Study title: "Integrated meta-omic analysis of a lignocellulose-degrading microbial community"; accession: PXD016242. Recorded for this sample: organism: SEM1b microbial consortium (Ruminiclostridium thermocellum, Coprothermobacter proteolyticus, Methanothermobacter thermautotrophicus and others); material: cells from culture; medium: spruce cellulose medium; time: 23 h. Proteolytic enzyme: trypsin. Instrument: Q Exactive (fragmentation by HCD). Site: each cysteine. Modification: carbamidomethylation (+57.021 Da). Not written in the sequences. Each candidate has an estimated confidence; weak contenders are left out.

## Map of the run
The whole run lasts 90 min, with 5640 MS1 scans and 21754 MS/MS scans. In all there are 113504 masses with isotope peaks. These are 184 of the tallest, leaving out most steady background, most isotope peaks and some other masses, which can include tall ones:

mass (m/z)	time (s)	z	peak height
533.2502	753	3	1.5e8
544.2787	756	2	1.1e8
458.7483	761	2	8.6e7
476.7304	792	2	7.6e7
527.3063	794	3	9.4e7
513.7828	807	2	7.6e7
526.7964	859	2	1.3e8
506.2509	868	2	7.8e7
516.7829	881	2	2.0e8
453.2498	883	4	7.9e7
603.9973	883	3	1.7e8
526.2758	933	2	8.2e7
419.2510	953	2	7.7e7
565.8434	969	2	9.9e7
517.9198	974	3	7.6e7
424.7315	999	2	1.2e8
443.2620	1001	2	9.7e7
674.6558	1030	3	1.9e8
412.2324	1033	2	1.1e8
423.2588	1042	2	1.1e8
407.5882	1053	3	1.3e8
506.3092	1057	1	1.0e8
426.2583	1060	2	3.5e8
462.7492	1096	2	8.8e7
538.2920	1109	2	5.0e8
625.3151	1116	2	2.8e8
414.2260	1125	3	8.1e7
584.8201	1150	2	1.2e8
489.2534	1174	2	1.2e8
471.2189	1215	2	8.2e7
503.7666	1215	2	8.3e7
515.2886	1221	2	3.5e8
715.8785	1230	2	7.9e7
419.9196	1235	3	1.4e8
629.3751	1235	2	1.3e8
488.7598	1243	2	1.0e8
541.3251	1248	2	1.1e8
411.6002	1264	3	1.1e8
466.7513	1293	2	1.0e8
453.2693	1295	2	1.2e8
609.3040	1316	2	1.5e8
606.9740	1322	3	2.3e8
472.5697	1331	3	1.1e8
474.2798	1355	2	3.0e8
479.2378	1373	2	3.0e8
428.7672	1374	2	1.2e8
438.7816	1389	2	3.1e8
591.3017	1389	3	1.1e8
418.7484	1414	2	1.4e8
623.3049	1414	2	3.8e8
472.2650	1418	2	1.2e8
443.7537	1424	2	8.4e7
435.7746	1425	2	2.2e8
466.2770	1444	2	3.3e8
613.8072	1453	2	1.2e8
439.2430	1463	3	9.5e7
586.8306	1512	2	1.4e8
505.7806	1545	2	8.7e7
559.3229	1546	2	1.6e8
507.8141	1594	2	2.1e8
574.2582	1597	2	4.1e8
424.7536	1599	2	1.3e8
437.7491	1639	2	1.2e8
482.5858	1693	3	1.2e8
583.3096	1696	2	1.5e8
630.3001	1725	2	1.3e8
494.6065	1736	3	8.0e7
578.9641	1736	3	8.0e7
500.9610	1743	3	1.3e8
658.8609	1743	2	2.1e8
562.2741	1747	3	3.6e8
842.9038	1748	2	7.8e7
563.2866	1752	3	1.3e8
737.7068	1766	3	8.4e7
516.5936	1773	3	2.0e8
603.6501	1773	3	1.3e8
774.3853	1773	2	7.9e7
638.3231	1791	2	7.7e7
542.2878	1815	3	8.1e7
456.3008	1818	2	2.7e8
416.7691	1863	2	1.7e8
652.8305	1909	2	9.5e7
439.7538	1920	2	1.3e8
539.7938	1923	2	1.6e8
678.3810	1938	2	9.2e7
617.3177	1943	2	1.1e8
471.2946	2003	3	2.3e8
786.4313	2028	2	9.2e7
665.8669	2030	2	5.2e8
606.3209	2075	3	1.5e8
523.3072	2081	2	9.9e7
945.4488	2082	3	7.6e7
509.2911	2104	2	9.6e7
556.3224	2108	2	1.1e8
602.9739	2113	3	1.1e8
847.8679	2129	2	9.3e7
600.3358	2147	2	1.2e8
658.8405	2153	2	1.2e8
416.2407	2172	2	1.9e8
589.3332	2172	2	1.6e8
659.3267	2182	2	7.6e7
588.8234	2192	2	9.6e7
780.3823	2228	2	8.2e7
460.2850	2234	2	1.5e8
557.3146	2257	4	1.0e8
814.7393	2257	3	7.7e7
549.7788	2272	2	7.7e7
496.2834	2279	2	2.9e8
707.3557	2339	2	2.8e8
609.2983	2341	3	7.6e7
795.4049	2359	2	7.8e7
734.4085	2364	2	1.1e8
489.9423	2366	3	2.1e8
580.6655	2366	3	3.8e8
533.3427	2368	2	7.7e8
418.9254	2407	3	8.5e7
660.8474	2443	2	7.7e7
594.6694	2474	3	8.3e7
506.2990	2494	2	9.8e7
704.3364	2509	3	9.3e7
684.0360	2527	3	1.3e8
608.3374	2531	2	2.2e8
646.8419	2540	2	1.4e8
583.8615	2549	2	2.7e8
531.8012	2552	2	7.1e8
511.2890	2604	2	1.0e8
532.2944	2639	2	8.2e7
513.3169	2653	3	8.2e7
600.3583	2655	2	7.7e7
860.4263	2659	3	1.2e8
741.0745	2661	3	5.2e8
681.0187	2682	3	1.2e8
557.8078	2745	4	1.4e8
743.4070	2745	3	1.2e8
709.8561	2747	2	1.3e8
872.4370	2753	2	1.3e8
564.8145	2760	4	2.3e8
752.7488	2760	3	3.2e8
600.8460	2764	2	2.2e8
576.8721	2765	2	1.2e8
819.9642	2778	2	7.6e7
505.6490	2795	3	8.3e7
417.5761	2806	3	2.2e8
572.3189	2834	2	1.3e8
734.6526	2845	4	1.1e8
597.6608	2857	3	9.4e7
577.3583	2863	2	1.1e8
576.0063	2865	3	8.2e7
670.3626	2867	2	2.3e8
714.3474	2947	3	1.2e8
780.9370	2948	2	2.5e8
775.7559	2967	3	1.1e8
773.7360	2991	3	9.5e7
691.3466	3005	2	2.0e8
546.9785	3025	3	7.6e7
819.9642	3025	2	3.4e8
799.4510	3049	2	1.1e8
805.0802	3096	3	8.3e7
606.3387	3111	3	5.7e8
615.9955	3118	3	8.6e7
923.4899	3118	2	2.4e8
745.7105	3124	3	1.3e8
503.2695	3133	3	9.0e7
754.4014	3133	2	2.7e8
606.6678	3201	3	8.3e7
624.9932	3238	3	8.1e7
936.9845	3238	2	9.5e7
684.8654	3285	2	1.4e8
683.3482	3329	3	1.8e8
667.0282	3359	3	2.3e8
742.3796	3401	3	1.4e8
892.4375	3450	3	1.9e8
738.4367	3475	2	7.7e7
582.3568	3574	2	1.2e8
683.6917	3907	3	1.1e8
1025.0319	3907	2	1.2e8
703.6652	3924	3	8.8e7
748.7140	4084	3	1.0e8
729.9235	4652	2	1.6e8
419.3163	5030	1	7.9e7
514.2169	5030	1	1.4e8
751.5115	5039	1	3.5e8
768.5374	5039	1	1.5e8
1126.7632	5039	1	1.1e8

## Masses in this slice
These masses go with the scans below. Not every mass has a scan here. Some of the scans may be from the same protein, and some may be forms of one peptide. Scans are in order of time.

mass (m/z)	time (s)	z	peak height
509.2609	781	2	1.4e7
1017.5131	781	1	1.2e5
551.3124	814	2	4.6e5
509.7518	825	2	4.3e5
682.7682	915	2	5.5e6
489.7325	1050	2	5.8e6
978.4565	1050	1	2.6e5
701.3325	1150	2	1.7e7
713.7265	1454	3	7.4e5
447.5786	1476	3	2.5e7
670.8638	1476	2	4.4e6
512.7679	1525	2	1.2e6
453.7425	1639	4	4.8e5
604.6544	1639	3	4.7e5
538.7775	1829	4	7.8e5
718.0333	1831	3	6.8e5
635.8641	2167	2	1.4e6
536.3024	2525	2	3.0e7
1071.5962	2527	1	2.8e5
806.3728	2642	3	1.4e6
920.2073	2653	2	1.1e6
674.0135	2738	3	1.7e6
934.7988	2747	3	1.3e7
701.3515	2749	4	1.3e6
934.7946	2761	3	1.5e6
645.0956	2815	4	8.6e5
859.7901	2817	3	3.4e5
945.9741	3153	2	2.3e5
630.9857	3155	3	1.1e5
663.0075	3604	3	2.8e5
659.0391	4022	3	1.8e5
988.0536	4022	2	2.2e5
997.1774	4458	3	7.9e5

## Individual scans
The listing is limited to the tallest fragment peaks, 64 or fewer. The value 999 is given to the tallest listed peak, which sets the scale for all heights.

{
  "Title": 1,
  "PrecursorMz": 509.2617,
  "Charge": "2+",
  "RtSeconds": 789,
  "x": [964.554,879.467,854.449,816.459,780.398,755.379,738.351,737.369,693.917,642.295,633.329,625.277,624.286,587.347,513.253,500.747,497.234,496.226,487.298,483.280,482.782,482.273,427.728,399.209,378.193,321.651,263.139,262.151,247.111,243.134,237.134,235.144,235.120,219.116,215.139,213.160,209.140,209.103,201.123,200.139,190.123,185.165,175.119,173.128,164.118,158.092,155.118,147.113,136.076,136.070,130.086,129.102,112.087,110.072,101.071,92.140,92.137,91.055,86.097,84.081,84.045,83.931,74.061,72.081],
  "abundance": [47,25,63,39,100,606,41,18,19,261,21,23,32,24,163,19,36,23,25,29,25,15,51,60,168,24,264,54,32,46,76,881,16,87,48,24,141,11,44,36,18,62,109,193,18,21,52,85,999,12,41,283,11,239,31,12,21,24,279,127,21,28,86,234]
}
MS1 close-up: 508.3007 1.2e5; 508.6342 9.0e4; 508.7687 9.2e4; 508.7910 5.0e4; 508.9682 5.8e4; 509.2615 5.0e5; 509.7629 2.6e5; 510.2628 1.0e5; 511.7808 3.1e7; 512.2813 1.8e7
Interpretation: YVLENHSR (99%)
Matched peaks: 175.119 y1 +R; 262.151 y2 +S; 399.209 y3 +H; 513.253 y4 +N; 642.295 y5 +E; 321.651 y5^2; 755.379 y6 +L; 378.193 y6^2; 854.449 y7 +V; 427.728 y7^2; 263.139 b2 +YV; 158.092 y1-NH3; 496.226 y4-NH3; 624.286 y5-H2O; 737.369 y6-H2O; 738.351 b6-H2O; 235.144 a2; 500.747 p-NH3^2; 185.165 int. VL-CO; 213.160 int. VL; 215.139 int. LE-CO; 243.134 int. LE; 72.081 imm V; 84.045 imm E-H2O; 86.097 imm L/I; 110.072 imm H; 112.087 imm R-NH3; 136.076 imm Y

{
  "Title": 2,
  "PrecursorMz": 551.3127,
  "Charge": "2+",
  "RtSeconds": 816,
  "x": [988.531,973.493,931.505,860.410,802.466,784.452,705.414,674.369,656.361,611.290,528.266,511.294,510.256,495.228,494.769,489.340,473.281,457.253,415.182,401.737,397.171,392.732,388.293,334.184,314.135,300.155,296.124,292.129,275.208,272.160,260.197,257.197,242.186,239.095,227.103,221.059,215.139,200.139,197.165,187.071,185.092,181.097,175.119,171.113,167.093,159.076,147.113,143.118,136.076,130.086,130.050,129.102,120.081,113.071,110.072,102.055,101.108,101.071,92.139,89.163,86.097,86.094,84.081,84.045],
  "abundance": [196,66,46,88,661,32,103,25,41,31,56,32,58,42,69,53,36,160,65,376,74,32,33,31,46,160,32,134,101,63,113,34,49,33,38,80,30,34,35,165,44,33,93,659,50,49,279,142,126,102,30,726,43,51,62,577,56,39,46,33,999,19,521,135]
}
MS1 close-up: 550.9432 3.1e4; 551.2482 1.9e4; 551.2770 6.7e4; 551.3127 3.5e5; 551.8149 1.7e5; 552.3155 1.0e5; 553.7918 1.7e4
Interpretation: LGEPSETIKK (99%)
Matched peaks: 147.113 y1 +K; 275.208 y2 +K; 388.293 y3 +I; 489.340 y4 +T; 705.414 y6 +SE; 802.466 y7 +P; 401.737 y7^2; 931.505 y8 +E; 988.531 y9 +G; 494.769 y9^2; 171.113 b2 +LG; 300.155 b3 +E; 129.102 y1-H2O; 130.086 y1-NH3; 257.197 y2-H2O; 784.452 y7-H2O; 392.732 y7-H2O^2; 457.253 y8-H2O^2; 143.118 a2; 272.160 a3; 159.076 int. GE-CO; 185.092 int. PS; 187.071 int. GE; 215.139 int. TI; 227.103 int. EP; 242.186 int. IK; 296.124 int. EPS-H2O; 314.135 int. EPS; 415.182 int. PSET; 528.266 int. PSETI; 656.361 int. PSETIK; 84.045 imm E-H2O; 84.081 imm K-NH3; 86.097 imm L/I; 101.108 imm K; 102.055 imm E

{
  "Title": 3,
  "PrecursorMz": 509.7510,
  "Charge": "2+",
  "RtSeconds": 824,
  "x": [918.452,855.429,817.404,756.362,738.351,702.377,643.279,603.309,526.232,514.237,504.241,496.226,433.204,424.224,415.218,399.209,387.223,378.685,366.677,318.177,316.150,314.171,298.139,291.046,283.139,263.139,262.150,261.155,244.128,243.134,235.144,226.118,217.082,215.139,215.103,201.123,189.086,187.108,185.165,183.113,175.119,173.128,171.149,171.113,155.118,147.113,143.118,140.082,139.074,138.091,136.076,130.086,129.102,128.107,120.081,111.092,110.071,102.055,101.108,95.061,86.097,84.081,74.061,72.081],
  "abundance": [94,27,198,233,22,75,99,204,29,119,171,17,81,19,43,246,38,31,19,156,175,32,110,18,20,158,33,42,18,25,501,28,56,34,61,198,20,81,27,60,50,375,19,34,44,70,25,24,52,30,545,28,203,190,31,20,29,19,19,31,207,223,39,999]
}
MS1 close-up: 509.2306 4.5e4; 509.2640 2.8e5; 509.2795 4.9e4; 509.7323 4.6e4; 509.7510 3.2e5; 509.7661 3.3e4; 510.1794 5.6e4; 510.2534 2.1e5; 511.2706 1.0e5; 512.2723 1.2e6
Compared with scan 1, the neutral mass is about 0.98 Da heavier. The peaks in common include that scan's b2, y1, y2 and y3. Shifted by that mass, divided by the ion's charge: that scan's y4 to 514.237, y5 to 643.279, y6 to 756.362, y6^2 to 378.685, y7 to 855.429.
Interpretation: YVLEN[Deamidated]HSR (99%)
Matched peaks: 175.119 y1 +R; 262.150 y2 +S; 399.209 y3 +H; 514.237 y4 +N[Deamidated]; 643.279 y5 +E; 756.362 y6 +L; 378.685 y6^2; 855.429 y7 +V; 263.139 b2 +YV; 496.226 y4-H2O; 738.351 y6-H2O; 235.144 a2; 215.139 int. LE-CO; 243.134 int. LE; 72.081 imm V; 86.097 imm L/I; 102.055 imm E; 110.071 imm H; 136.076 imm Y

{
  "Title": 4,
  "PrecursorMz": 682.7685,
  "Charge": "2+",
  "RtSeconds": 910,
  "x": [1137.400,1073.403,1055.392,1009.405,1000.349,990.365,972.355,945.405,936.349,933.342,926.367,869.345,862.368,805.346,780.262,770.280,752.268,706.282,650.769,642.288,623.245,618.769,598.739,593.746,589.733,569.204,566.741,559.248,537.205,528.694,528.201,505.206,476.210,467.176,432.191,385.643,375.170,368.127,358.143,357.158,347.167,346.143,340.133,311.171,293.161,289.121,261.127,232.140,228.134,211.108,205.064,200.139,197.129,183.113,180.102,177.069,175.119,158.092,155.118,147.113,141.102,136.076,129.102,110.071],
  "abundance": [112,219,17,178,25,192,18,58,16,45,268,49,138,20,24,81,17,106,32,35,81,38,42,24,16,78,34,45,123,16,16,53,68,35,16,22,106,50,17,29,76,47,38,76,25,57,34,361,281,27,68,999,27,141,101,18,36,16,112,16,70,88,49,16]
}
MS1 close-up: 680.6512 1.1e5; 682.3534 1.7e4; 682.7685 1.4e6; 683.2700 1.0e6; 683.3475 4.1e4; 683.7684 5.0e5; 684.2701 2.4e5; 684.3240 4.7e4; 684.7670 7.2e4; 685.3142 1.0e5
Interpretation: NIM[Oxidation]GYM[Dioxidation]MEDGR (65%) or NIM[Oxidation]GYMM[Dioxidation]EDGR (25%)
Matched peaks, assuming the first: 175.119 y1 +R; 232.140 y2 +G; 347.167 y3 +D; 476.210 y4 +E; 770.280 y6 +M[Dioxidation]M; 385.643 y6^2; 933.342 y7 +Y; 467.176 y7^2; 990.365 y8 +G; 1137.400 y9 +M[Oxidation]; 569.204 y9^2; 228.134 b2 +NI; 375.170 b3 +M[Oxidation]; 432.191 b4 +G; 158.092 y1-NH3; 752.268 y6-H2O; 972.355 y8-H2O; 1073.403 y9-CH4SO; 537.205 y9-CH4SO^2; 211.108 b2-NH3; 311.171 b3-CH4SO; 357.158 b3-H2O; 358.143 b3-NH3; 1000.349 b8-H2O; 200.139 a2; 650.769 p-CH4SO^2; 177.069 int. M[Oxidation]G-CO; 205.064 int. M[Oxidation]G; 261.127 int. IM[Oxidation]; 368.127 int. M[Oxidation]GY; 136.076 imm Y

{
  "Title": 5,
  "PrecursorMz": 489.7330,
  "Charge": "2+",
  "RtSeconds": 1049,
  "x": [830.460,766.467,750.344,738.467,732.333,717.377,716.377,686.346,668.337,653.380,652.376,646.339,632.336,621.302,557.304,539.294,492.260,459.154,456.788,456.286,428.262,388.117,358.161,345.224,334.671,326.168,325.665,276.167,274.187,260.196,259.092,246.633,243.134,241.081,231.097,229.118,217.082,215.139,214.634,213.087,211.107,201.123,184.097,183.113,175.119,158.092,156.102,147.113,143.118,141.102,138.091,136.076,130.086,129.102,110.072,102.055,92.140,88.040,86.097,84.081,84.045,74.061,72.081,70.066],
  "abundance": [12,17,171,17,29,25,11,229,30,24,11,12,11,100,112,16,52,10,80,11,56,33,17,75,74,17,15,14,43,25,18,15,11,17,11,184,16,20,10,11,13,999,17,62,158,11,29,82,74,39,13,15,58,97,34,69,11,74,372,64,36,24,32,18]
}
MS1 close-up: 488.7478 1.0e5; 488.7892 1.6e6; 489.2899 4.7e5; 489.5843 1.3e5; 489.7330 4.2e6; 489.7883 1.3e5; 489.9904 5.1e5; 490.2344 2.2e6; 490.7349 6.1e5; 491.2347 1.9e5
Interpretation: DLEEM[Oxidation]AVR (99%)
Matched peaks: 175.119 y1 +R; 274.187 y2 +V; 345.224 y3 +A; 492.260 y4 +M[Oxidation]; 246.633 y4^2; 621.302 y5 +E; 750.344 y6 +E; 229.118 b2 +DL; 358.161 b3 +E; 158.092 y1-NH3; 428.262 y4-CH4SO; 214.634 y4-CH4SO^2; 557.304 y5-CH4SO; 686.346 y6-CH4SO; 732.333 y6-H2O; 211.107 b2-H2O; 88.040 a1; 201.123 a2; 215.139 int. LE-CO; 231.097 int. EE-CO; 241.081 int. EE-H2O; 243.134 int. LE; 259.092 int. EE; 72.081 imm V; 84.045 imm E-H2O; 86.097 imm L/I; 102.055 imm E

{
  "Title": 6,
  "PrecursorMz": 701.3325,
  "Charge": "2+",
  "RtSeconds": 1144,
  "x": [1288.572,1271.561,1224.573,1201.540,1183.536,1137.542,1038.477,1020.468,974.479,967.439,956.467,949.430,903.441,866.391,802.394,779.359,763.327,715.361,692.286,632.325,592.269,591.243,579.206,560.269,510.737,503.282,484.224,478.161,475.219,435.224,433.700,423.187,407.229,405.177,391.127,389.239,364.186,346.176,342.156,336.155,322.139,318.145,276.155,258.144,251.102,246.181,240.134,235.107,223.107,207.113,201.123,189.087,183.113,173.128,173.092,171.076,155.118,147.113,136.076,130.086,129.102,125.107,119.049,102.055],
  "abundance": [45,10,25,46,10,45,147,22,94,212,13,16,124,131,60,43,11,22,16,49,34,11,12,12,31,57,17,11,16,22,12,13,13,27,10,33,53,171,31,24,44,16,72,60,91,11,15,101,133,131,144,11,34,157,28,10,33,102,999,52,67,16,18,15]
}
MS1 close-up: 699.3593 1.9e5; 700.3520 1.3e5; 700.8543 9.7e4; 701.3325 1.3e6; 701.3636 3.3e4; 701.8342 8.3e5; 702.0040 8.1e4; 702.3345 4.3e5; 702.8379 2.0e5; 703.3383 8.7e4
Interpretation: LSYATSM[Oxidation]ENIKE (99%)
Matched peaks: 276.155 y2 +KE; 389.239 y3 +I; 503.282 y4 +N; 632.325 y5 +E; 779.359 y6 +M[Oxidation]; 866.391 y7 +S; 433.700 y7^2; 967.439 y8 +T; 484.224 y8^2; 1038.477 y9 +A; 1201.540 y10 +Y; 1288.572 y11 +S; 201.123 b2 +LS; 364.186 b3 +Y; 435.224 b4 +A; 258.144 y2-H2O; 715.361 y6-CH4SO; 802.394 y7-CH4SO; 903.441 y8-CH4SO; 949.430 y8-H2O; 475.219 y8-H2O^2; 974.479 y9-CH4SO; 1020.468 y9-H2O; 510.737 y9-H2O^2; 1137.542 y10-CH4SO; 1183.536 y10-H2O; 592.269 y10-H2O^2; 1224.573 y11-CH4SO; 183.113 b2-H2O; 346.176 b3-H2O; 173.128 a2; 407.229 a4; 171.076 int. TS-H2O; 173.092 int. AT; 189.087 int. TS; 207.113 int. YA-CO; 223.107 int. SY-CO; 235.107 int. YA; 251.102 int. SY; 318.145 int. YAT-H2O; 322.139 int. SYA; 336.155 int. YAT; 391.127 int. M[Oxidation]EN; 423.187 int. SYAT; 478.161 int. SM[Oxidation]EN; 102.055 imm E; 136.076 imm Y

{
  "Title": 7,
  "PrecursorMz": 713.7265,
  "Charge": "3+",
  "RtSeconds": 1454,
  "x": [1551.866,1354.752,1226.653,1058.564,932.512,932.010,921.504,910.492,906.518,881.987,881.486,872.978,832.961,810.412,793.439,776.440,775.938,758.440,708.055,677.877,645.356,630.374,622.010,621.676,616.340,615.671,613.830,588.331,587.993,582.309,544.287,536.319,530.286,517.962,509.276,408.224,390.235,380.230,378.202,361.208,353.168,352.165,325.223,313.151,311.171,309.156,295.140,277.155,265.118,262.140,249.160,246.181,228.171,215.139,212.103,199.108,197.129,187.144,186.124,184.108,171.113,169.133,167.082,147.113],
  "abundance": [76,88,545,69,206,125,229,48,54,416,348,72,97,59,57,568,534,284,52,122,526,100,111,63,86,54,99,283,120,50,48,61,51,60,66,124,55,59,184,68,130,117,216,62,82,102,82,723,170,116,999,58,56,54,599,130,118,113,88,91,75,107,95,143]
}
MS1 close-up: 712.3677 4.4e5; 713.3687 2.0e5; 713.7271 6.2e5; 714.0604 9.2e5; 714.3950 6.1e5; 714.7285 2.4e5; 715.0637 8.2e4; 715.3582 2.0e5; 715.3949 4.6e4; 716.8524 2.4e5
Interpretation: IYTPNPVKPAHYIGPTGSVK (99%)
Matched peaks: 147.113 y1 +K; 246.181 y2 +V; 390.235 y4 +GS; 588.331 y6 +PT; 645.356 y7 +G; 758.440 y8 +I; 921.504 y9 +Y; 1058.564 y10 +H; 1226.653 y12 +PA; 613.830 y12^2; 1354.752 y13 +K; 677.877 y13^2; 775.938 y15^2 +PV; 832.961 y16^2 +N; 881.486 y17^2 +P; 587.993 y17^3; 932.010 y18^2 +T; 621.676 y18^3; 277.155 b2 +IY; 378.202 b3 +T; 228.171 y2-H2O; 872.978 y17-NH3^2; 249.160 a2; 708.055 p-NH3^3; 169.133 int. PV-CO; 171.113 int. IG; 184.108 int. PN-CO; 197.129 int. PV; 199.108 int. TP; 212.103 int. PN; 265.118 int. YT; 295.140 int. TPN-H2O; 309.156 int. PNP; 311.171 int. NPV; 313.151 int. TPN; 325.223 int. PVK; 408.224 int. PNPV; 536.319 int. PNPVK; 630.374 int. PVKPAH; 622.010 y18^3 iso1; 776.440 y15^2 iso1; 881.987 y17^2 iso1; 932.512 y18^2 iso1

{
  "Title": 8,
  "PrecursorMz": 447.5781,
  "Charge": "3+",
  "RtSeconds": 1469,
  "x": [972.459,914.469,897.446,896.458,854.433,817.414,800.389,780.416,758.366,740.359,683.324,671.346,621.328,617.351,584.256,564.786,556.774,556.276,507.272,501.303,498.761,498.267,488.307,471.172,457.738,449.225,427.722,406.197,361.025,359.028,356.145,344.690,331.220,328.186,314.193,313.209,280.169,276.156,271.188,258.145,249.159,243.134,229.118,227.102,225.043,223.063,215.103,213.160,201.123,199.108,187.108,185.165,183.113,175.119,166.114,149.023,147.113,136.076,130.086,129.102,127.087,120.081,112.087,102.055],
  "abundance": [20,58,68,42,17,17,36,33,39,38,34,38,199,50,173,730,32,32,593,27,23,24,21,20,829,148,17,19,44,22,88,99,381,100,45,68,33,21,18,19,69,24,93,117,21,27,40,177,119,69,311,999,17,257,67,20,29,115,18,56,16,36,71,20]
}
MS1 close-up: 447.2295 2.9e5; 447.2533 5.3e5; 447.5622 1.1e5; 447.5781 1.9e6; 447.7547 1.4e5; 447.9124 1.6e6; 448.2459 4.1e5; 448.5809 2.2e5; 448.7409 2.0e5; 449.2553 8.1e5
Interpretation: VIDVPEEIDRR (99%)
Matched peaks: 175.119 y1 +R; 331.220 y2 +R; 166.114 y2^2; 280.169 y4^2 +ID; 344.690 y5^2 +E; 817.414 y6 +E; 914.469 y7 +P; 457.738 y7^2; 507.272 y8^2 +V; 564.786 y9^2 +D; 621.328 y10^2 +I; 213.160 b2 +VI; 328.186 b3 +D; 313.209 y2-H2O; 314.193 y2-NH3; 671.346 y5-NH3; 800.389 y6-NH3; 896.458 y7-H2O; 897.446 y7-NH3; 449.225 y7-NH3^2; 498.267 y8-H2O^2; 498.761 y8-NH3^2; 556.276 y9-NH3^2; 185.165 a2; 187.108 int. DV-CO; 199.108 int. PE-CO; 201.123 int. ID-CO; 215.103 int. DV; 227.102 int. PE; 229.118 int. ID; 243.134 int. EI; 356.145 int. PEE; 584.256 int. PEEID; 740.359 int. PEEIDR; 102.055 imm E; 112.087 imm R-NH3; 556.774 y9-NH3^2 iso1

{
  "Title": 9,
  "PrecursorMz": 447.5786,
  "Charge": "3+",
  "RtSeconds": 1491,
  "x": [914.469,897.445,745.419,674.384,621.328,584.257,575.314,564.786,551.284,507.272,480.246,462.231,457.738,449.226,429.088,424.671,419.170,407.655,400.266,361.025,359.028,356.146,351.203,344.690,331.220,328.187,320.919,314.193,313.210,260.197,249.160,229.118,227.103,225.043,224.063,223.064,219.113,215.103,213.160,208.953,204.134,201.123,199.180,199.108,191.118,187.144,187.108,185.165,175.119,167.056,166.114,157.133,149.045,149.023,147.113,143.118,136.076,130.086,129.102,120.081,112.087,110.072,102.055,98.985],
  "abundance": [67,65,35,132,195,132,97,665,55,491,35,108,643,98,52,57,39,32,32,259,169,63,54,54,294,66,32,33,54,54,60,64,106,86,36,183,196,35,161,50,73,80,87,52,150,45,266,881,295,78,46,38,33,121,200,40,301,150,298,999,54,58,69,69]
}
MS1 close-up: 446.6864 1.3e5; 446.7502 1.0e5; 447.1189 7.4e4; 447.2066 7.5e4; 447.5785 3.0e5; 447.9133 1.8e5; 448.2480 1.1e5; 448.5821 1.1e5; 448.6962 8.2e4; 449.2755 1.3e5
The same precursor as scan 8 and at about the same time. Recurring here: that scan's y2, y2^2, y5^2, y7, y7^2, y8^2, y9^2 and y10^2.
Interpretation: VIDVPEEIDRR (99%)
Matched peaks: 175.119 y1 +R; 331.220 y2 +R; 166.114 y2^2; 344.690 y5^2 +EID; 914.469 y7 +PE; 457.738 y7^2; 507.272 y8^2 +V; 564.786 y9^2 +D; 621.328 y10^2 +I; 213.160 b2 +VI; 328.187 b3 +D; 313.210 y2-H2O; 314.193 y2-NH3; 897.445 y7-NH3; 449.226 y7-NH3^2; 185.165 a2; 187.108 int. DV-CO; 199.108 int. PE-CO; 201.123 int. ID-CO; 215.103 int. DV; 227.103 int. PE; 229.118 int. ID; 356.146 int. PEE; 584.257 int. PEEID; 102.055 imm E; 112.087 imm R-NH3

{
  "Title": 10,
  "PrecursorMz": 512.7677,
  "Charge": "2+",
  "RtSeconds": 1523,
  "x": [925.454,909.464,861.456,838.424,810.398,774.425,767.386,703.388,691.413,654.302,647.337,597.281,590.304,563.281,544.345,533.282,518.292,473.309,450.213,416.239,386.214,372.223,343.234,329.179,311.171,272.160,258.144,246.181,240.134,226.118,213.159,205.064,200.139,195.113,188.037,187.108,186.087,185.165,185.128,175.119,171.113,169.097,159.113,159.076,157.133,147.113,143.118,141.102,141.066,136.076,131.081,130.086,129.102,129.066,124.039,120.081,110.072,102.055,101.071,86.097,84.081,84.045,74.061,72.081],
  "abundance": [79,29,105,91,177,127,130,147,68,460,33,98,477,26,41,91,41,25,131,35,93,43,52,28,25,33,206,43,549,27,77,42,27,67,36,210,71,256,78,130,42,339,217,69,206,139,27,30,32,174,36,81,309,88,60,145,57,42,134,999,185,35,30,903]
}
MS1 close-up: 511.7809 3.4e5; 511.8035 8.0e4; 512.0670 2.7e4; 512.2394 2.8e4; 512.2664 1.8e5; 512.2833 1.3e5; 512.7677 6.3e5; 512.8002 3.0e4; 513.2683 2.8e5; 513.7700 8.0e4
Interpretation: VSALGFGAM[Oxidation]R (99%)
Matched peaks: 175.119 y1 +R; 450.213 y4 +GAM[Oxidation]; 597.281 y5 +F; 654.302 y6 +G; 767.386 y7 +L; 838.424 y8 +A; 925.454 y9 +S; 187.108 b2 +VS; 258.144 b3 +A; 386.214 y4-CH4SO; 533.282 y5-CH4SO; 590.304 y6-CH4SO; 703.388 y7-CH4SO; 774.425 y8-CH4SO; 861.456 y9-CH4SO; 169.097 b2-H2O; 240.134 b3-H2O; 159.113 a2; 101.071 int. GA-CO; 129.066 int. GA; 131.081 int. SA-CO; 141.066 int. SA-H2O; 143.118 int. LG-CO; 157.133 int. AL-CO; 159.076 int. SA; 171.113 int. LG; 185.128 int. AL; 272.160 int. SAL; 329.179 int. SALG; 72.081 imm V; 86.097 imm L/I; 120.081 imm F

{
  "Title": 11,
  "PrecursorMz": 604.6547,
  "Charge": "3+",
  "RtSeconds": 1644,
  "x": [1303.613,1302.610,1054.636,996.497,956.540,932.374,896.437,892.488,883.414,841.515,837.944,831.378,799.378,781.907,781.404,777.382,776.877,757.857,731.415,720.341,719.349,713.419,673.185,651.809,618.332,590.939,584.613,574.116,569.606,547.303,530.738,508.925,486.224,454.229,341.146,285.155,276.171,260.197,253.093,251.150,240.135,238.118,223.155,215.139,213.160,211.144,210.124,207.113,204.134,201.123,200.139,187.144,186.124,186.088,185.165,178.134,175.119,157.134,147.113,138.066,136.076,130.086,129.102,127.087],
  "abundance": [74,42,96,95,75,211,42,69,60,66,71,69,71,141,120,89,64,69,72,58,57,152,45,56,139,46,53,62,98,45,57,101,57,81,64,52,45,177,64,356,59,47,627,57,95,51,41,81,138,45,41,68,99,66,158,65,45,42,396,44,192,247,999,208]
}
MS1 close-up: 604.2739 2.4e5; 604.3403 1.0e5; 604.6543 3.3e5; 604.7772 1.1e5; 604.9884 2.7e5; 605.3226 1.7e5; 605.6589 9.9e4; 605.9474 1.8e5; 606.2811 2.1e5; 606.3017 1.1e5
Interpretation: HISFSFHDKPENLIK (99%)
Matched peaks: 147.113 y1 +K; 260.197 y2 +I; 187.144 y3^2 +L; 713.419 y6 +PEN; 841.515 y7 +K; 956.540 y8 +D; 547.303 y9^2 +H; 781.404 y13^2; 837.944 y14^2 +I; 251.150 b2 +HI; 719.349 b6; 486.224 b8^2 +HD; 720.341 b12^2; 776.877 b13^2 +L; 129.102 y1-H2O; 130.086 y1-NH3; 223.155 a2; 341.146 int. PEN; 454.229 int. PENL; 777.382 b13^2 iso1; 781.907 y13^2 iso1

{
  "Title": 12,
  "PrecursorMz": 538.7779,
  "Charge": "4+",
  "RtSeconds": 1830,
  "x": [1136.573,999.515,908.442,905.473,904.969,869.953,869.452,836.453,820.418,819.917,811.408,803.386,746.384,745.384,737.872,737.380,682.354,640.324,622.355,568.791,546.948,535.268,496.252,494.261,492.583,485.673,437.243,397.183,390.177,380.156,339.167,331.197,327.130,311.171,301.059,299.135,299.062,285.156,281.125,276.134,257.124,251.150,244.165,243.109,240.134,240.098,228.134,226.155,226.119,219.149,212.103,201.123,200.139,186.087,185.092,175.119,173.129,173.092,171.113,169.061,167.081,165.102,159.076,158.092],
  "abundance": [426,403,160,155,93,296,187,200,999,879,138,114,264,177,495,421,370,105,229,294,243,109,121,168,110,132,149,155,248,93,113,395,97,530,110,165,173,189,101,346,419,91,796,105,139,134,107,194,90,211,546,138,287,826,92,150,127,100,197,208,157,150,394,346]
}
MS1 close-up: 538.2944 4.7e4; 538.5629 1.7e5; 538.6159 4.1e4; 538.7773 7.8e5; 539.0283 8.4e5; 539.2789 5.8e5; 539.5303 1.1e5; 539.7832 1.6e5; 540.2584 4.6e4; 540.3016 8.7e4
Interpretation: GTANAVFQNIHYVDKYSPK (99%)
Matched peaks: 244.165 y2 +PK; 331.197 y3 +S; 494.261 y4 +Y; 622.355 y5 +K; 737.380 y6 +D; 836.453 y7 +V; 999.515 y8 +Y; 1136.573 y9 +H; 568.791 y9^2; 682.354 y11^2 +NI; 746.384 y12^2 +Q; 819.917 y13^2 +F; 546.948 y13^3; 869.452 y14^2 +V; 904.969 y15^2 +A; 159.076 b2 +GT; 226.155 y2-H2O; 737.872 y12-NH3^2; 811.408 y13-NH3^2; 212.103 b3-H2O; 327.130 b4-NH3; 397.183 b5-H2O; 496.252 b6-H2O; 158.092 int. AN-CO; 167.081 int. SP-H2O; 171.113 int. AV; 173.092 int. TA; 185.092 int. SP; 186.087 int. AN; 200.139 int. NI-CO; 228.134 int. NI; 243.109 int. QN; 251.150 int. IH; 257.124 int. ANA; 276.134 int. FQ; 285.156 int. NAV; 390.177 int. FQN; 820.418 y13^2 iso1; 869.953 y14^2 iso1; 905.473 y15^2 iso1

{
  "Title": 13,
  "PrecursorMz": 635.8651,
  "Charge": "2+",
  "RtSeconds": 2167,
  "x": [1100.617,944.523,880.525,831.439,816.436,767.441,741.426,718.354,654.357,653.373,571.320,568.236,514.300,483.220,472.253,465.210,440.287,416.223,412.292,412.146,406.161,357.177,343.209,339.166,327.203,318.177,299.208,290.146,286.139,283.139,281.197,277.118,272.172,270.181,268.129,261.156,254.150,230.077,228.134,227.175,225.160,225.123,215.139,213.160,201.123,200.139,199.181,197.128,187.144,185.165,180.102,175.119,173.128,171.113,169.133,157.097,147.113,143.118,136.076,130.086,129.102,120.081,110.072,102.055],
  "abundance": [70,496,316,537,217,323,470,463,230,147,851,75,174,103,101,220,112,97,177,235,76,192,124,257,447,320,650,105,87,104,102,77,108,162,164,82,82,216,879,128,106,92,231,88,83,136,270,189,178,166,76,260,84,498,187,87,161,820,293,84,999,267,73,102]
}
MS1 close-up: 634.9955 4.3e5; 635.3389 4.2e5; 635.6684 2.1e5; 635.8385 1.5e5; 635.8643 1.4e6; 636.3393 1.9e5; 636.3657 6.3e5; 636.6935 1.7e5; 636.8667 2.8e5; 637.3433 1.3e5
Interpretation: GLGVIIM[Oxidation]GPVGGGK (99%)
Matched peaks: 147.113 y1 +K; 261.156 y3 +GG; 318.177 y4 +G; 514.300 y6 +PV; 571.320 y7 +G; 718.354 y8 +M[Oxidation]; 831.439 y9 +I; 416.223 y9^2; 944.523 y10 +I; 1100.617 y12 +GV; 171.113 b2 +GL; 228.134 b3 +G; 327.203 b4 +V; 440.287 b5 +I; 129.102 y1-H2O; 130.086 y1-NH3; 654.357 y8-CH4SO; 767.441 y9-CH4SO; 880.525 y10-CH4SO; 143.118 a2; 200.139 a3; 299.208 a4; 412.292 a5; 157.097 int. GV; 169.133 int. PV-CO; 185.165 int. VI-CO; 197.128 int. PV; 199.181 int. II-CO; 213.160 int. VI; 227.175 int. II; 254.150 int. GPV; 270.181 int. LGV

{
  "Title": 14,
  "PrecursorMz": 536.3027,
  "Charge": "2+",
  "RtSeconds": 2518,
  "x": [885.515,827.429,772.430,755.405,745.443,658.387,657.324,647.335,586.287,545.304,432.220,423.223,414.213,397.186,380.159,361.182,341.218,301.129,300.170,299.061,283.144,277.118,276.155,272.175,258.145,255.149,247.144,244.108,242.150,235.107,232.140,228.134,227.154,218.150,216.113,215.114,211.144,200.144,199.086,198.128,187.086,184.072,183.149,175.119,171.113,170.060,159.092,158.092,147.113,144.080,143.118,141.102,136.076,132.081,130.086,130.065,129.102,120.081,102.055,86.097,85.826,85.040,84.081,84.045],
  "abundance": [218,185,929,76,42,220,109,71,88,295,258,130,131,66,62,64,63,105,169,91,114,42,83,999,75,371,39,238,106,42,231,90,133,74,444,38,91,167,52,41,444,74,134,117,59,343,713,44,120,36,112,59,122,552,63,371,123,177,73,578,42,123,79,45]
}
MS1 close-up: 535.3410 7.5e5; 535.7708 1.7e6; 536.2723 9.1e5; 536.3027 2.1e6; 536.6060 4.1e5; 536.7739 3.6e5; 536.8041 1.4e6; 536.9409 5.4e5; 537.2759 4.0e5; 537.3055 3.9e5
Interpretation: WINLLAEGR (99%)
Matched peaks: 175.119 y1 +R; 232.140 y2 +G; 361.182 y3 +E; 432.220 y4 +A; 545.304 y5 +L; 658.387 y6 +L; 772.430 y7 +N; 885.515 y8 +I; 300.170 b2 +WI; 414.213 b3 +N; 158.092 y1-NH3; 215.114 y2-NH3; 755.405 y7-NH3; 397.186 b3-NH3; 272.175 a2; 228.134 int. IN; 341.218 int. INL; 84.045 imm E-H2O; 86.097 imm L/I; 102.055 imm E; 159.092 imm W

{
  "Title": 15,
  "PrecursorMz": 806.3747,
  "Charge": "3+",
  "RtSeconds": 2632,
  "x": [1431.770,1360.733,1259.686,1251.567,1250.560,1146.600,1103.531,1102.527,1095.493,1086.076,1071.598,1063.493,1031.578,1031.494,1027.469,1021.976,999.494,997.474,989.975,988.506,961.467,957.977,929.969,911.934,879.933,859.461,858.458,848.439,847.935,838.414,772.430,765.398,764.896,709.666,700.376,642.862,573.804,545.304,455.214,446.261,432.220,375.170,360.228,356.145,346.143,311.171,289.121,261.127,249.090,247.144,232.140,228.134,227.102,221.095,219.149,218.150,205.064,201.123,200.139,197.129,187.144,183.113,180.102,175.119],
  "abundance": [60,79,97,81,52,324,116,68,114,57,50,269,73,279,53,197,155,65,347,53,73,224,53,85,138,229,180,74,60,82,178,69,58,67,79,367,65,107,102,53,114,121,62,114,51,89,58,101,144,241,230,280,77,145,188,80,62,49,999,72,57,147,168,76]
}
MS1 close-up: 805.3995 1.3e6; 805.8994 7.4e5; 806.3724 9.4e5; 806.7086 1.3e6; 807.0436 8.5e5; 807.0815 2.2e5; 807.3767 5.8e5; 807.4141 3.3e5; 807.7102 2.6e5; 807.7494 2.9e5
Interpretation: NIM[Oxidation]GYM[Dioxidation]MEDGRWINLLAEGR (45%) or NIM[Oxidation]GYMM[Dioxidation]EDGRWINLLAEGR (40%)
Matched peaks, assuming the first: 175.119 y1 +R; 232.140 y2 +G; 432.220 y4 +AE; 545.304 y5 +L; 772.430 y7 +NL; 1071.598 y9 +WI; 642.862 y11^2 +GR; 700.376 y12^2 +D; 764.896 y13^2 +E; 911.934 y15^2 +M[Dioxidation]M; 1021.976 y17^2 +GY; 1095.493 y18^2 +M[Oxidation]; 228.134 b2 +NI; 375.170 b3 +M[Oxidation]; 1063.493 y18-CH4SO^2; 311.171 b3-CH4SO; 200.139 a2; 765.398 y13^2 iso1

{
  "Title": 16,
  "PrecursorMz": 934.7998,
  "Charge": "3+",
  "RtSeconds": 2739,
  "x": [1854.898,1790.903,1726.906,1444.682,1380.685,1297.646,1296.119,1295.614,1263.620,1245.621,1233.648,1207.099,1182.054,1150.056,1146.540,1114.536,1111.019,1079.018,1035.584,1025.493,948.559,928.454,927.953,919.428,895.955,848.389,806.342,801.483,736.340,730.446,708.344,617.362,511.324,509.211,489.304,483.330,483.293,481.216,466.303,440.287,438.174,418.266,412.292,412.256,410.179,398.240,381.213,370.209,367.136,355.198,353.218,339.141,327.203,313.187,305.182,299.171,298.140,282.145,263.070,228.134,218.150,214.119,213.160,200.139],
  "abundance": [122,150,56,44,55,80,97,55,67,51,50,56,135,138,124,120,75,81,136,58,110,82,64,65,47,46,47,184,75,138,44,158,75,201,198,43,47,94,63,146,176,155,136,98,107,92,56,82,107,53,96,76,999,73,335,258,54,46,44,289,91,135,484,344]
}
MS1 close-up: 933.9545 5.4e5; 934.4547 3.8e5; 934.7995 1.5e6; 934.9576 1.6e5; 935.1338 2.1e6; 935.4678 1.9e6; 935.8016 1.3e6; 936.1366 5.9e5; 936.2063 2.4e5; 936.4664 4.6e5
Interpretation: LVNLAAGDGHPAEIM[Oxidation]DM[Oxidation]SFALQALSAK (99%)
Matched peaks: 218.150 y2 +AK; 305.182 y3 +S; 418.266 y4 +L; 489.304 y5 +A; 617.362 y6 +Q; 730.446 y7 +L; 801.483 y8 +A; 948.559 y9 +F; 1035.584 y10 +S; 1297.646 y12 +DM[Oxidation]; 1444.682 y13 +M[Oxidation]; 1854.898 y17; 927.953 y17^2; 1111.019 y21^2; 1146.540 y22^2 +A; 1182.054 y23^2 +A; 1295.614 y25^2 +NL; 213.160 b2 +LV; 327.203 b3 +N; 440.287 b4 +L; 511.324 b5 +A; 1245.621 b13; 200.139 y2-H2O; 1233.648 y12-CH4SO; 1380.685 y13-CH4SO; 1790.903 y17-CH4SO; 895.955 y17-CH4SO^2; 1079.018 y21-CH4SO^2; 1114.536 y22-CH4SO^2; 1150.056 y23-CH4SO^2; 1263.620 y25-CH4SO^2; 412.292 a4; 483.330 a5; 214.119 int. VN; 228.134 int. NL; 263.070 int. M[Oxidation]D; 298.140 int. PAE; 299.171 int. NLA; 313.187 int. ALQ; 367.136 int. GDGH; 370.209 int. NLAA; 398.240 int. VNLA; 928.454 y17^2 iso1; 1296.119 y25^2 iso1

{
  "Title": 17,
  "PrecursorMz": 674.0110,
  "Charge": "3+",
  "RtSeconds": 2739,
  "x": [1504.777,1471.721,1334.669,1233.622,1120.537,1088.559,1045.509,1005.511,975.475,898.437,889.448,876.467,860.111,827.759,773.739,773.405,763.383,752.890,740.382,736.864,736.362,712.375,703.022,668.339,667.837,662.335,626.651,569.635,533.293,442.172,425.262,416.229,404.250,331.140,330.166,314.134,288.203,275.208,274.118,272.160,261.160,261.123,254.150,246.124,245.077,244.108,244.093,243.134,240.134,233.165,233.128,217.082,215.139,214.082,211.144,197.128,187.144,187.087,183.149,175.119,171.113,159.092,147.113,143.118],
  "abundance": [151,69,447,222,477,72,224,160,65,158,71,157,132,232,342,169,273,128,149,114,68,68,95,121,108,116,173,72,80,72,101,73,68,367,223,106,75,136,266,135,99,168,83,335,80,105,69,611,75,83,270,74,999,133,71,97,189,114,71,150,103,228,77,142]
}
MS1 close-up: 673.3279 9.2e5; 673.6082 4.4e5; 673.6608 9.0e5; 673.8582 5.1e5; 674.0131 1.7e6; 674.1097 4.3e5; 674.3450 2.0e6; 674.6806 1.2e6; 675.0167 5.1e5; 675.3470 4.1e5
Interpretation: LESWGITIDELTEEQ[Deamidated]KK (99%)
Matched peaks: 147.113 y1 +K; 275.208 y2 +K; 404.250 y3 +Q[Deamidated]; 533.293 y4 +E; 662.335 y5 +E; 763.383 y6 +T; 876.467 y7 +L; 1005.511 y8 +E; 1120.537 y9 +D; 1233.622 y10 +I; 1334.669 y11 +T; 667.837 y11^2; 1504.777 y13 +GI; 752.890 y13^2; 889.448 y15^2 +SW; 243.134 b2 +LE; 330.166 b3 +S; 215.139 a2; 668.339 p-NH3^3; 143.118 int. GI-CO; 171.113 int. GI; 217.082 int. ES; 244.108 int. WG; 245.077 int. DE; 246.124 int. SW-CO; 254.150 int. GIT-H2O; 272.160 int. GIT; 274.118 int. SW; 331.140 int. SWG; 159.092 imm W

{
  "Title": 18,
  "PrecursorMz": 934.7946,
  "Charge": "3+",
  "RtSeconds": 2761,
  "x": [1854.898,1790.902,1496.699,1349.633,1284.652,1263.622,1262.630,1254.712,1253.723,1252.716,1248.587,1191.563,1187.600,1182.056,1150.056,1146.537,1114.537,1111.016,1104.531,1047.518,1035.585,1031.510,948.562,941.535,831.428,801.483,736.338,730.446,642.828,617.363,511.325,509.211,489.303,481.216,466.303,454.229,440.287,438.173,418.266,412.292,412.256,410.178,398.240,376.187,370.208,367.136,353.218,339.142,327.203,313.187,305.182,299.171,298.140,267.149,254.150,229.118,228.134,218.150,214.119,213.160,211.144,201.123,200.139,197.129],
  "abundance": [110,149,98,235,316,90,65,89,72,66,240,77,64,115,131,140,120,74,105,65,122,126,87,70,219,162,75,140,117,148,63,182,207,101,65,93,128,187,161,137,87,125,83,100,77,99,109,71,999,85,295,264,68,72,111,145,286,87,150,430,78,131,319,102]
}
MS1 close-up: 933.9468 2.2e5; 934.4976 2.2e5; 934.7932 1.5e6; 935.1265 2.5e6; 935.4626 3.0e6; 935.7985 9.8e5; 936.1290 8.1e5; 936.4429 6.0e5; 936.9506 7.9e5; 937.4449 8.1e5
Same precursor as scan 16 and at about the same time. Shared peaks include that scan's y6, y7, y8, y10, y17, y21^2, y22^2 and y23^2.
Interpretation: LVNLAAGDGHPAEIM[Oxidation]DM[Oxidation]SFALQALSAK (90%)
Matched peaks: 218.150 y2 +AK; 305.182 y3 +S; 418.266 y4 +L; 489.303 y5 +A; 617.363 y6 +Q; 730.446 y7 +L; 801.483 y8 +A; 1035.585 y10 +SF; 1854.898 y17; 1111.016 y21^2; 1146.537 y22^2 +A; 1182.056 y23^2 +A; 213.160 b2 +LV; 327.203 b3 +N; 440.287 b4 +L; 511.325 b5 +A; 200.139 y2-H2O; 201.123 y2-NH3; 1790.902 y17-CH4SO; 1114.537 y22-CH4SO^2; 1150.056 y23-CH4SO^2; 412.292 a4; 298.140 int. PAE; 299.171 int. NLA; 313.187 int. ALQ; 367.136 int. GDGH; 370.208 int. NLAA; 398.240 int. VNLA

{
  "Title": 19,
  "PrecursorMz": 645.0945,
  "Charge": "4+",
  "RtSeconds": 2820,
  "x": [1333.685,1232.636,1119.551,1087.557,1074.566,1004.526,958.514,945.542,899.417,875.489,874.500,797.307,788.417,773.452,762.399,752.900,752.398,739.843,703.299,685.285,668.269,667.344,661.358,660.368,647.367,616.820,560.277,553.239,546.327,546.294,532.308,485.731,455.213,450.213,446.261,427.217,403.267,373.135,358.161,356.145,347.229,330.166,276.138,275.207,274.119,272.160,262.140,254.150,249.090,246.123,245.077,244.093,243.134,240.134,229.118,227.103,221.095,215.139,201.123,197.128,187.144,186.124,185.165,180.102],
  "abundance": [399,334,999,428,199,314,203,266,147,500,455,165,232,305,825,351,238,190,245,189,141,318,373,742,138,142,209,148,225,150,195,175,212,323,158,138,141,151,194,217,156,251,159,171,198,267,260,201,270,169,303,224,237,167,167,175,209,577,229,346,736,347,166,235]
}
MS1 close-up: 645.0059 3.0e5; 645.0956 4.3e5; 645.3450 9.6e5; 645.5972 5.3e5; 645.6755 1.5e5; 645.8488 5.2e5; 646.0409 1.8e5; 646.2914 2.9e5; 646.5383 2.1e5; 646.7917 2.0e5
Interpretation: VALM[Oxidation]KLESWGITIDELTEEQKK (99%)
Matched peaks: 275.207 y2 +KK; 403.267 y3 +Q; 532.308 y4 +E; 762.399 y6 +TE; 875.489 y7 +L; 1004.526 y8 +E; 1119.551 y9 +D; 560.277 y9^2; 1232.636 y10 +I; 616.820 y10^2; 1333.685 y11 +T; 667.344 y11^2; 752.398 y13^2 +GI; 1074.566 b9; 254.150 int. GIT-H2O; 272.160 int. GIT; 330.166 int. LES; 358.161 int. IDE; 752.900 y13^2 iso1

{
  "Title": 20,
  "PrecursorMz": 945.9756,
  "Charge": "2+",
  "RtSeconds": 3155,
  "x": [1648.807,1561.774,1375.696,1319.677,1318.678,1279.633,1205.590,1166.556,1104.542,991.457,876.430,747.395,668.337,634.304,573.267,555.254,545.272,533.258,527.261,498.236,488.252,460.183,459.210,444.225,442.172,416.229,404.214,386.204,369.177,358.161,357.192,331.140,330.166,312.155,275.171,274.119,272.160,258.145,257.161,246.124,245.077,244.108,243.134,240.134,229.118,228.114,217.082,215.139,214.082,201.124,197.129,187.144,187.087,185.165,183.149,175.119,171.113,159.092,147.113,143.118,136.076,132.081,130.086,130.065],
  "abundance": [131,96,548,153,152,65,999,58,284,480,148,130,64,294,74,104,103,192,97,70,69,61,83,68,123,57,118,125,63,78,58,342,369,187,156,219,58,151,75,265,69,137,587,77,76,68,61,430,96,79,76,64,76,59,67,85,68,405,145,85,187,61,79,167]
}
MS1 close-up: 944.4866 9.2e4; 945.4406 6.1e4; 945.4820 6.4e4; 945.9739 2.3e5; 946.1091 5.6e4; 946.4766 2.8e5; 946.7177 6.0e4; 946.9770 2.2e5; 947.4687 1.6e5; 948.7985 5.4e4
Against scan 17, this peptide measures about 129.07 Da lighter. The peaks in common include that scan's b2, b3 and y1. Moved by the same mass: that scan's y3 to 275.171 (y2 here), y4 to 404.214 (y3 here), y5 to 533.258 (y4 here), y6 to 634.304 (y5 here), y7 to 747.395 (y6 here).
Interpretation: LESWGITIDELTEEQK (99%)
Matched peaks: 147.113 y1 +K; 275.171 y2 +Q; 404.214 y3 +E; 533.258 y4 +E; 634.304 y5 +T; 747.395 y6 +L; 876.430 y7 +E; 991.457 y8 +D; 1104.542 y9 +I; 1205.590 y10 +T; 1318.678 y11 +I; 1375.696 y12 +G; 1561.774 y13 +W; 1648.807 y14 +S; 243.134 b2 +LE; 330.166 b3 +S; 573.267 b5 +WG; 130.086 y1-NH3; 257.161 y2-H2O; 258.145 y2-NH3; 386.204 y3-H2O; 312.155 b3-H2O; 498.236 b4-H2O; 555.254 b5-H2O; 668.337 b6-H2O; 215.139 a2; 545.272 a5; 143.118 int. GI-CO; 171.113 int. GI; 201.124 int. ID-CO; 217.082 int. ES; 229.118 int. ID; 244.108 int. WG; 245.077 int. DE; 246.124 int. SW-CO; 272.160 int. GIT; 274.119 int. SW; 331.140 int. SWG; 357.192 int. WGI; 358.161 int. IDE; 444.225 int. SWGI; 459.210 int. TIDE; 460.183 int. ESWG; 159.092 imm W; 1319.677 y11 iso1

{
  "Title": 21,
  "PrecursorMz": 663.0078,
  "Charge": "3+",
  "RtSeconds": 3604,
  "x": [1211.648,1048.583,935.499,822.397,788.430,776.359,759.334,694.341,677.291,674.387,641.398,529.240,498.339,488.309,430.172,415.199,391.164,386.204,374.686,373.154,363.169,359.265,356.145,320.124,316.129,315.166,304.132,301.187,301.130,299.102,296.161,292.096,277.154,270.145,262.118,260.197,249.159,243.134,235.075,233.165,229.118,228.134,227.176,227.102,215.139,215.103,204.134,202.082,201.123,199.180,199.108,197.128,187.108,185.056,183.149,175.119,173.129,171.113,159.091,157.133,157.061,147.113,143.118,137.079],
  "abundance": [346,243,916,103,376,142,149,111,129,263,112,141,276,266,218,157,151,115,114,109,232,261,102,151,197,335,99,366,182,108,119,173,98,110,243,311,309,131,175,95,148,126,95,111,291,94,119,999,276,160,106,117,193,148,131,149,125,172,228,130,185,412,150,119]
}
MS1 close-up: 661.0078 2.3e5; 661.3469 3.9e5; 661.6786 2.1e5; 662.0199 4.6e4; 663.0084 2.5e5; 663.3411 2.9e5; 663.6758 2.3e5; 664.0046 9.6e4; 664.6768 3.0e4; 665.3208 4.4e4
Interpretation: SNLASM[Oxidation]GVYIFNWEVLK (99%)
Matched peaks: 147.113 y1 +K; 260.197 y2 +L; 359.265 y3 +V; 488.309 y4 +E; 674.387 y5 +W; 788.430 y6 +N; 935.499 y7 +F; 1048.583 y8 +I; 1211.648 y9 +Y; 202.082 b2 +SN; 315.166 b3 +L; 386.204 b4 +A; 677.291 b7 +SM[Oxidation]G; 776.359 b8 +V; 185.056 b2-NH3; 759.334 b8-NH3; 201.123 int. EV-CO; 228.134 int. NL; 229.118 int. EV; 235.075 int. SM[Oxidation]; 249.159 int. YI-CO; 262.118 int. FN; 277.154 int. YI; 292.096 int. SM[Oxidation]G; 301.130 int. NW; 304.132 int. M[Oxidation]GV; 316.129 int. WE; 391.164 int. SM[Oxidation]GV; 415.199 int. WEV; 430.172 int. NWE; 529.240 int. NWEV; 159.091 imm W

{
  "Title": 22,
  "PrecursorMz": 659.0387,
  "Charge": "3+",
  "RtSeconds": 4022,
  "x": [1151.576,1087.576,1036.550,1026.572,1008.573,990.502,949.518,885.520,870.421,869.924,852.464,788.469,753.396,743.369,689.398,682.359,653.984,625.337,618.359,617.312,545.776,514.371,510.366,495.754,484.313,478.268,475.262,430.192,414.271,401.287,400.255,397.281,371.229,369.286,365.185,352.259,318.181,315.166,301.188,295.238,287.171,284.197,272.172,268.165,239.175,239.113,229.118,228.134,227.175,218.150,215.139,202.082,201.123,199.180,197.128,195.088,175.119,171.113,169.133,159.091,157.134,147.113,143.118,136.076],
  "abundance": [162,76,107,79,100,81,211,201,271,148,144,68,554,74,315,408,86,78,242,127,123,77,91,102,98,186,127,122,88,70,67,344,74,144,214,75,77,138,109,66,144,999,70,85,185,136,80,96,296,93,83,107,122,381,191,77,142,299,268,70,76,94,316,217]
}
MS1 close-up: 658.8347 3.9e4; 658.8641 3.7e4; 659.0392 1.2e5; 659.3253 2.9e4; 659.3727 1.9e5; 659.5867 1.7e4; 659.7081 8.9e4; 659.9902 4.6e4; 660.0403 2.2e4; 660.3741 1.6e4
Interpretation: GLLLLSGGIDSPVAGFLM[Oxidation]AK (99%)
Matched peaks: 147.113 y1 +K; 218.150 y2 +A; 365.185 y3 +M[Oxidation]; 478.268 y4 +L; 625.337 y5 +F; 682.359 y6 +G; 753.396 y7 +A; 852.464 y8 +V; 949.518 y9 +P; 475.262 y9^2; 1036.550 y10 +S; 1151.576 y11 +D; 171.113 b2 +GL; 284.197 b3 +L; 397.281 b4 +L; 510.366 b5 +L; 201.123 y2-NH3; 301.188 y3-CH4SO; 414.271 y4-CH4SO; 618.359 y6-CH4SO; 689.398 y7-CH4SO; 788.469 y8-CH4SO; 885.520 y9-CH4SO; 1087.576 y11-CH4SO; 1008.573 b11-H2O; 143.118 a2; 369.286 a4; 169.133 int. PV-CO; 197.128 int. PV; 199.180 int. LL-CO; 202.082 int. SGG; 227.175 int. LL; 228.134 int. GGI; 229.118 int. ID; 268.165 int. PVA; 315.166 int. LSGG; 318.181 int. GFL; 371.229 int. LLSG

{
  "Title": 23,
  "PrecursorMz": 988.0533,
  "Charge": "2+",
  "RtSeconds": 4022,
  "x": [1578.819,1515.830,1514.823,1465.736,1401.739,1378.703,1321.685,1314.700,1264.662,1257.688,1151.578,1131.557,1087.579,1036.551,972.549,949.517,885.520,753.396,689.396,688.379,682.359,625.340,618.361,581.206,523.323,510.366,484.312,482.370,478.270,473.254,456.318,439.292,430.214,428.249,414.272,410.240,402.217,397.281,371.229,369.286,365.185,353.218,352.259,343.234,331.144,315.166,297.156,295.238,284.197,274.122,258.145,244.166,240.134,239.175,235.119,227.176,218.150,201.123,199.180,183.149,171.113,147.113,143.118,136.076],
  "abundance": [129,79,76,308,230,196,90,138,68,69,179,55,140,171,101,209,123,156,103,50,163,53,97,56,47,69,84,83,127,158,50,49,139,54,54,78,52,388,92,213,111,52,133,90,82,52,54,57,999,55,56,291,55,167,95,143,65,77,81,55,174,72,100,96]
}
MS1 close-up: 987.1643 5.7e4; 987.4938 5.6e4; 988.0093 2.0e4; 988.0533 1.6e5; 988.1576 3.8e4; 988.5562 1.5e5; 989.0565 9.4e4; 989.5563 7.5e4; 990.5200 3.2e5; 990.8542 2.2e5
Same neutral mass as scan 22, in a different charge state and at about the same time. The peaks in common include that scan's y3, y4, y5, y6, y7, y9, y10 and y11.
Interpretation: GLLLLSGGIDSPVAGFLM[Oxidation]AK (99%)
Matched peaks: 147.113 y1 +K; 218.150 y2 +A; 365.185 y3 +M[Oxidation]; 478.270 y4 +L; 625.340 y5 +F; 682.359 y6 +G; 753.396 y7 +A; 949.517 y9 +PV; 1036.551 y10 +S; 1151.578 y11 +D; 1264.662 y12 +I; 1321.685 y13 +G; 1378.703 y14 +G; 1465.736 y15 +S; 1578.819 y16 +L; 171.113 b2 +GL; 284.197 b3 +L; 397.281 b4 +L; 510.366 b5 +L; 201.123 y2-NH3; 414.272 y4-CH4SO; 618.361 y6-CH4SO; 689.396 y7-CH4SO; 885.520 y9-CH4SO; 972.549 y10-CH4SO; 1087.579 y11-CH4SO; 1257.688 y13-CH4SO; 1314.700 y14-CH4SO; 1401.739 y15-CH4SO; 1514.823 y16-CH4SO; 143.118 a2; 369.286 a4; 482.370 a5; 199.180 int. LL-CO; 227.176 int. LL; 240.134 int. LSG-H2O; 258.145 int. LSG; 315.166 int. LSGG; 371.229 int. LLSG; 1515.830 y16-CH4SO iso1

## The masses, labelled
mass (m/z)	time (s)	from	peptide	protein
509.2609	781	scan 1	YVLENHSR	ahcY
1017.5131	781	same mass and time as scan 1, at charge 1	YVLENHSR	ahcY
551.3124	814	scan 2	LGEPSETIKK	Aldo/keto reductase (A3DBZ6)
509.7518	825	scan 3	YVLEN[Deamidated]HSR	ahcY
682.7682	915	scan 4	NIM[Oxidation]GYM[Dioxidation]MEDGR (site uncertain)	ahcY
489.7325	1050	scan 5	DLEEM[Oxidation]AVR	ahcY
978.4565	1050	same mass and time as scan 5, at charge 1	DLEEM[Oxidation]AVR	ahcY
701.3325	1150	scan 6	LSYATSM[Oxidation]ENIKE	Aminotransferase (A0A1H2Y8P3)
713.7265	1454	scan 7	IYTPNPVKPAHYIGPTGSVK	glgC
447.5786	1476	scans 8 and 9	VIDVPEEIDRR	ahcY
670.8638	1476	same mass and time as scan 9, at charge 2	VIDVPEEIDRR	ahcY
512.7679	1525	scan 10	VSALGFGAM[Oxidation]R	Aldo/keto reductase (A3DBZ6)
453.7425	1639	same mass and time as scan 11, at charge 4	HISFSFHDKPENLIK	Aldo/keto reductase (A3DBZ6)
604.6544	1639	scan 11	HISFSFHDKPENLIK	Aldo/keto reductase (A3DBZ6)
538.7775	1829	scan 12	GTANAVFQNIHYVDKYSPK	glgC
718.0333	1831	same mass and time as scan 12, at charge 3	GTANAVFQNIHYVDKYSPK	glgC
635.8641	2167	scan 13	GLGVIIM[Oxidation]GPVGGGK	Aldo/keto reductase (A3DBZ6)
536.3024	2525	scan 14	WINLLAEGR	ahcY
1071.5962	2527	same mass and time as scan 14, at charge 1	WINLLAEGR	ahcY
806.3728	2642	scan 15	NIM[Oxidation]GYM[Dioxidation]MEDGRWINLLAEGR (site uncertain)	ahcY
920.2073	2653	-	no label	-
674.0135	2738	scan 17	LESWGITIDELTEEQ[Deamidated]KK	ahcY
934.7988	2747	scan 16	LVNLAAGDGHPAEIM[Oxidation]DM[Oxidation]SFALQALSAK	ahcY
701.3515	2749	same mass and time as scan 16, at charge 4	LVNLAAGDGHPAEIM[Oxidation]DM[Oxidation]SFALQALSAK	ahcY
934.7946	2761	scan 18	LVNLAAGDGHPAEIM[Oxidation]DM[Oxidation]SFALQALSAK	ahcY
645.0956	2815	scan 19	VALM[Oxidation]KLESWGITIDELTEEQKK	ahcY
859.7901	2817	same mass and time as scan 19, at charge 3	VALM[Oxidation]KLESWGITIDELTEEQKK	ahcY
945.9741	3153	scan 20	LESWGITIDELTEEQK	ahcY
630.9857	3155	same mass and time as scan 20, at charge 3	LESWGITIDELTEEQK	ahcY
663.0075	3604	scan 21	SNLASM[Oxidation]GVYIFNWEVLK	glgC
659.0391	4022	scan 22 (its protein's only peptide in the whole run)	GLLLLSGGIDSPVAGFLM[Oxidation]AK	thiI (rests on one peptide)
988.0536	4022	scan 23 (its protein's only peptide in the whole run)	GLLLLSGGIDSPVAGFLM[Oxidation]AK	thiI (rests on one peptide)
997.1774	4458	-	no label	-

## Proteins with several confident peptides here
- Scans 1, 3, 4, 5, 8, 9, 14, 15, 16, 17, 18, 19 and 20: 10 peptides of Adenosylhomocysteinase (ahcY, A3DEQ3, Acetivibrio thermocellus). These scans cover residues 303-310, 317-371 and 376-408 of its 414 residues.
- Scans 2, 10, 11 and 13: 4 peptides of Aldo/keto reductase (Cthe_0236, A3DBZ6, Acetivibrio thermocellus). These scans cover residues 13-22, 150-164 and 196-219 of its 376 residues.
- Scans 7, 12 and 21: 3 peptides of Glucose-1-phosphate adenylyltransferase (glgC, A3DK82, Acetivibrio thermocellus). These scans cover residues 102-120, 187-203 and 275-294 of its 426 residues.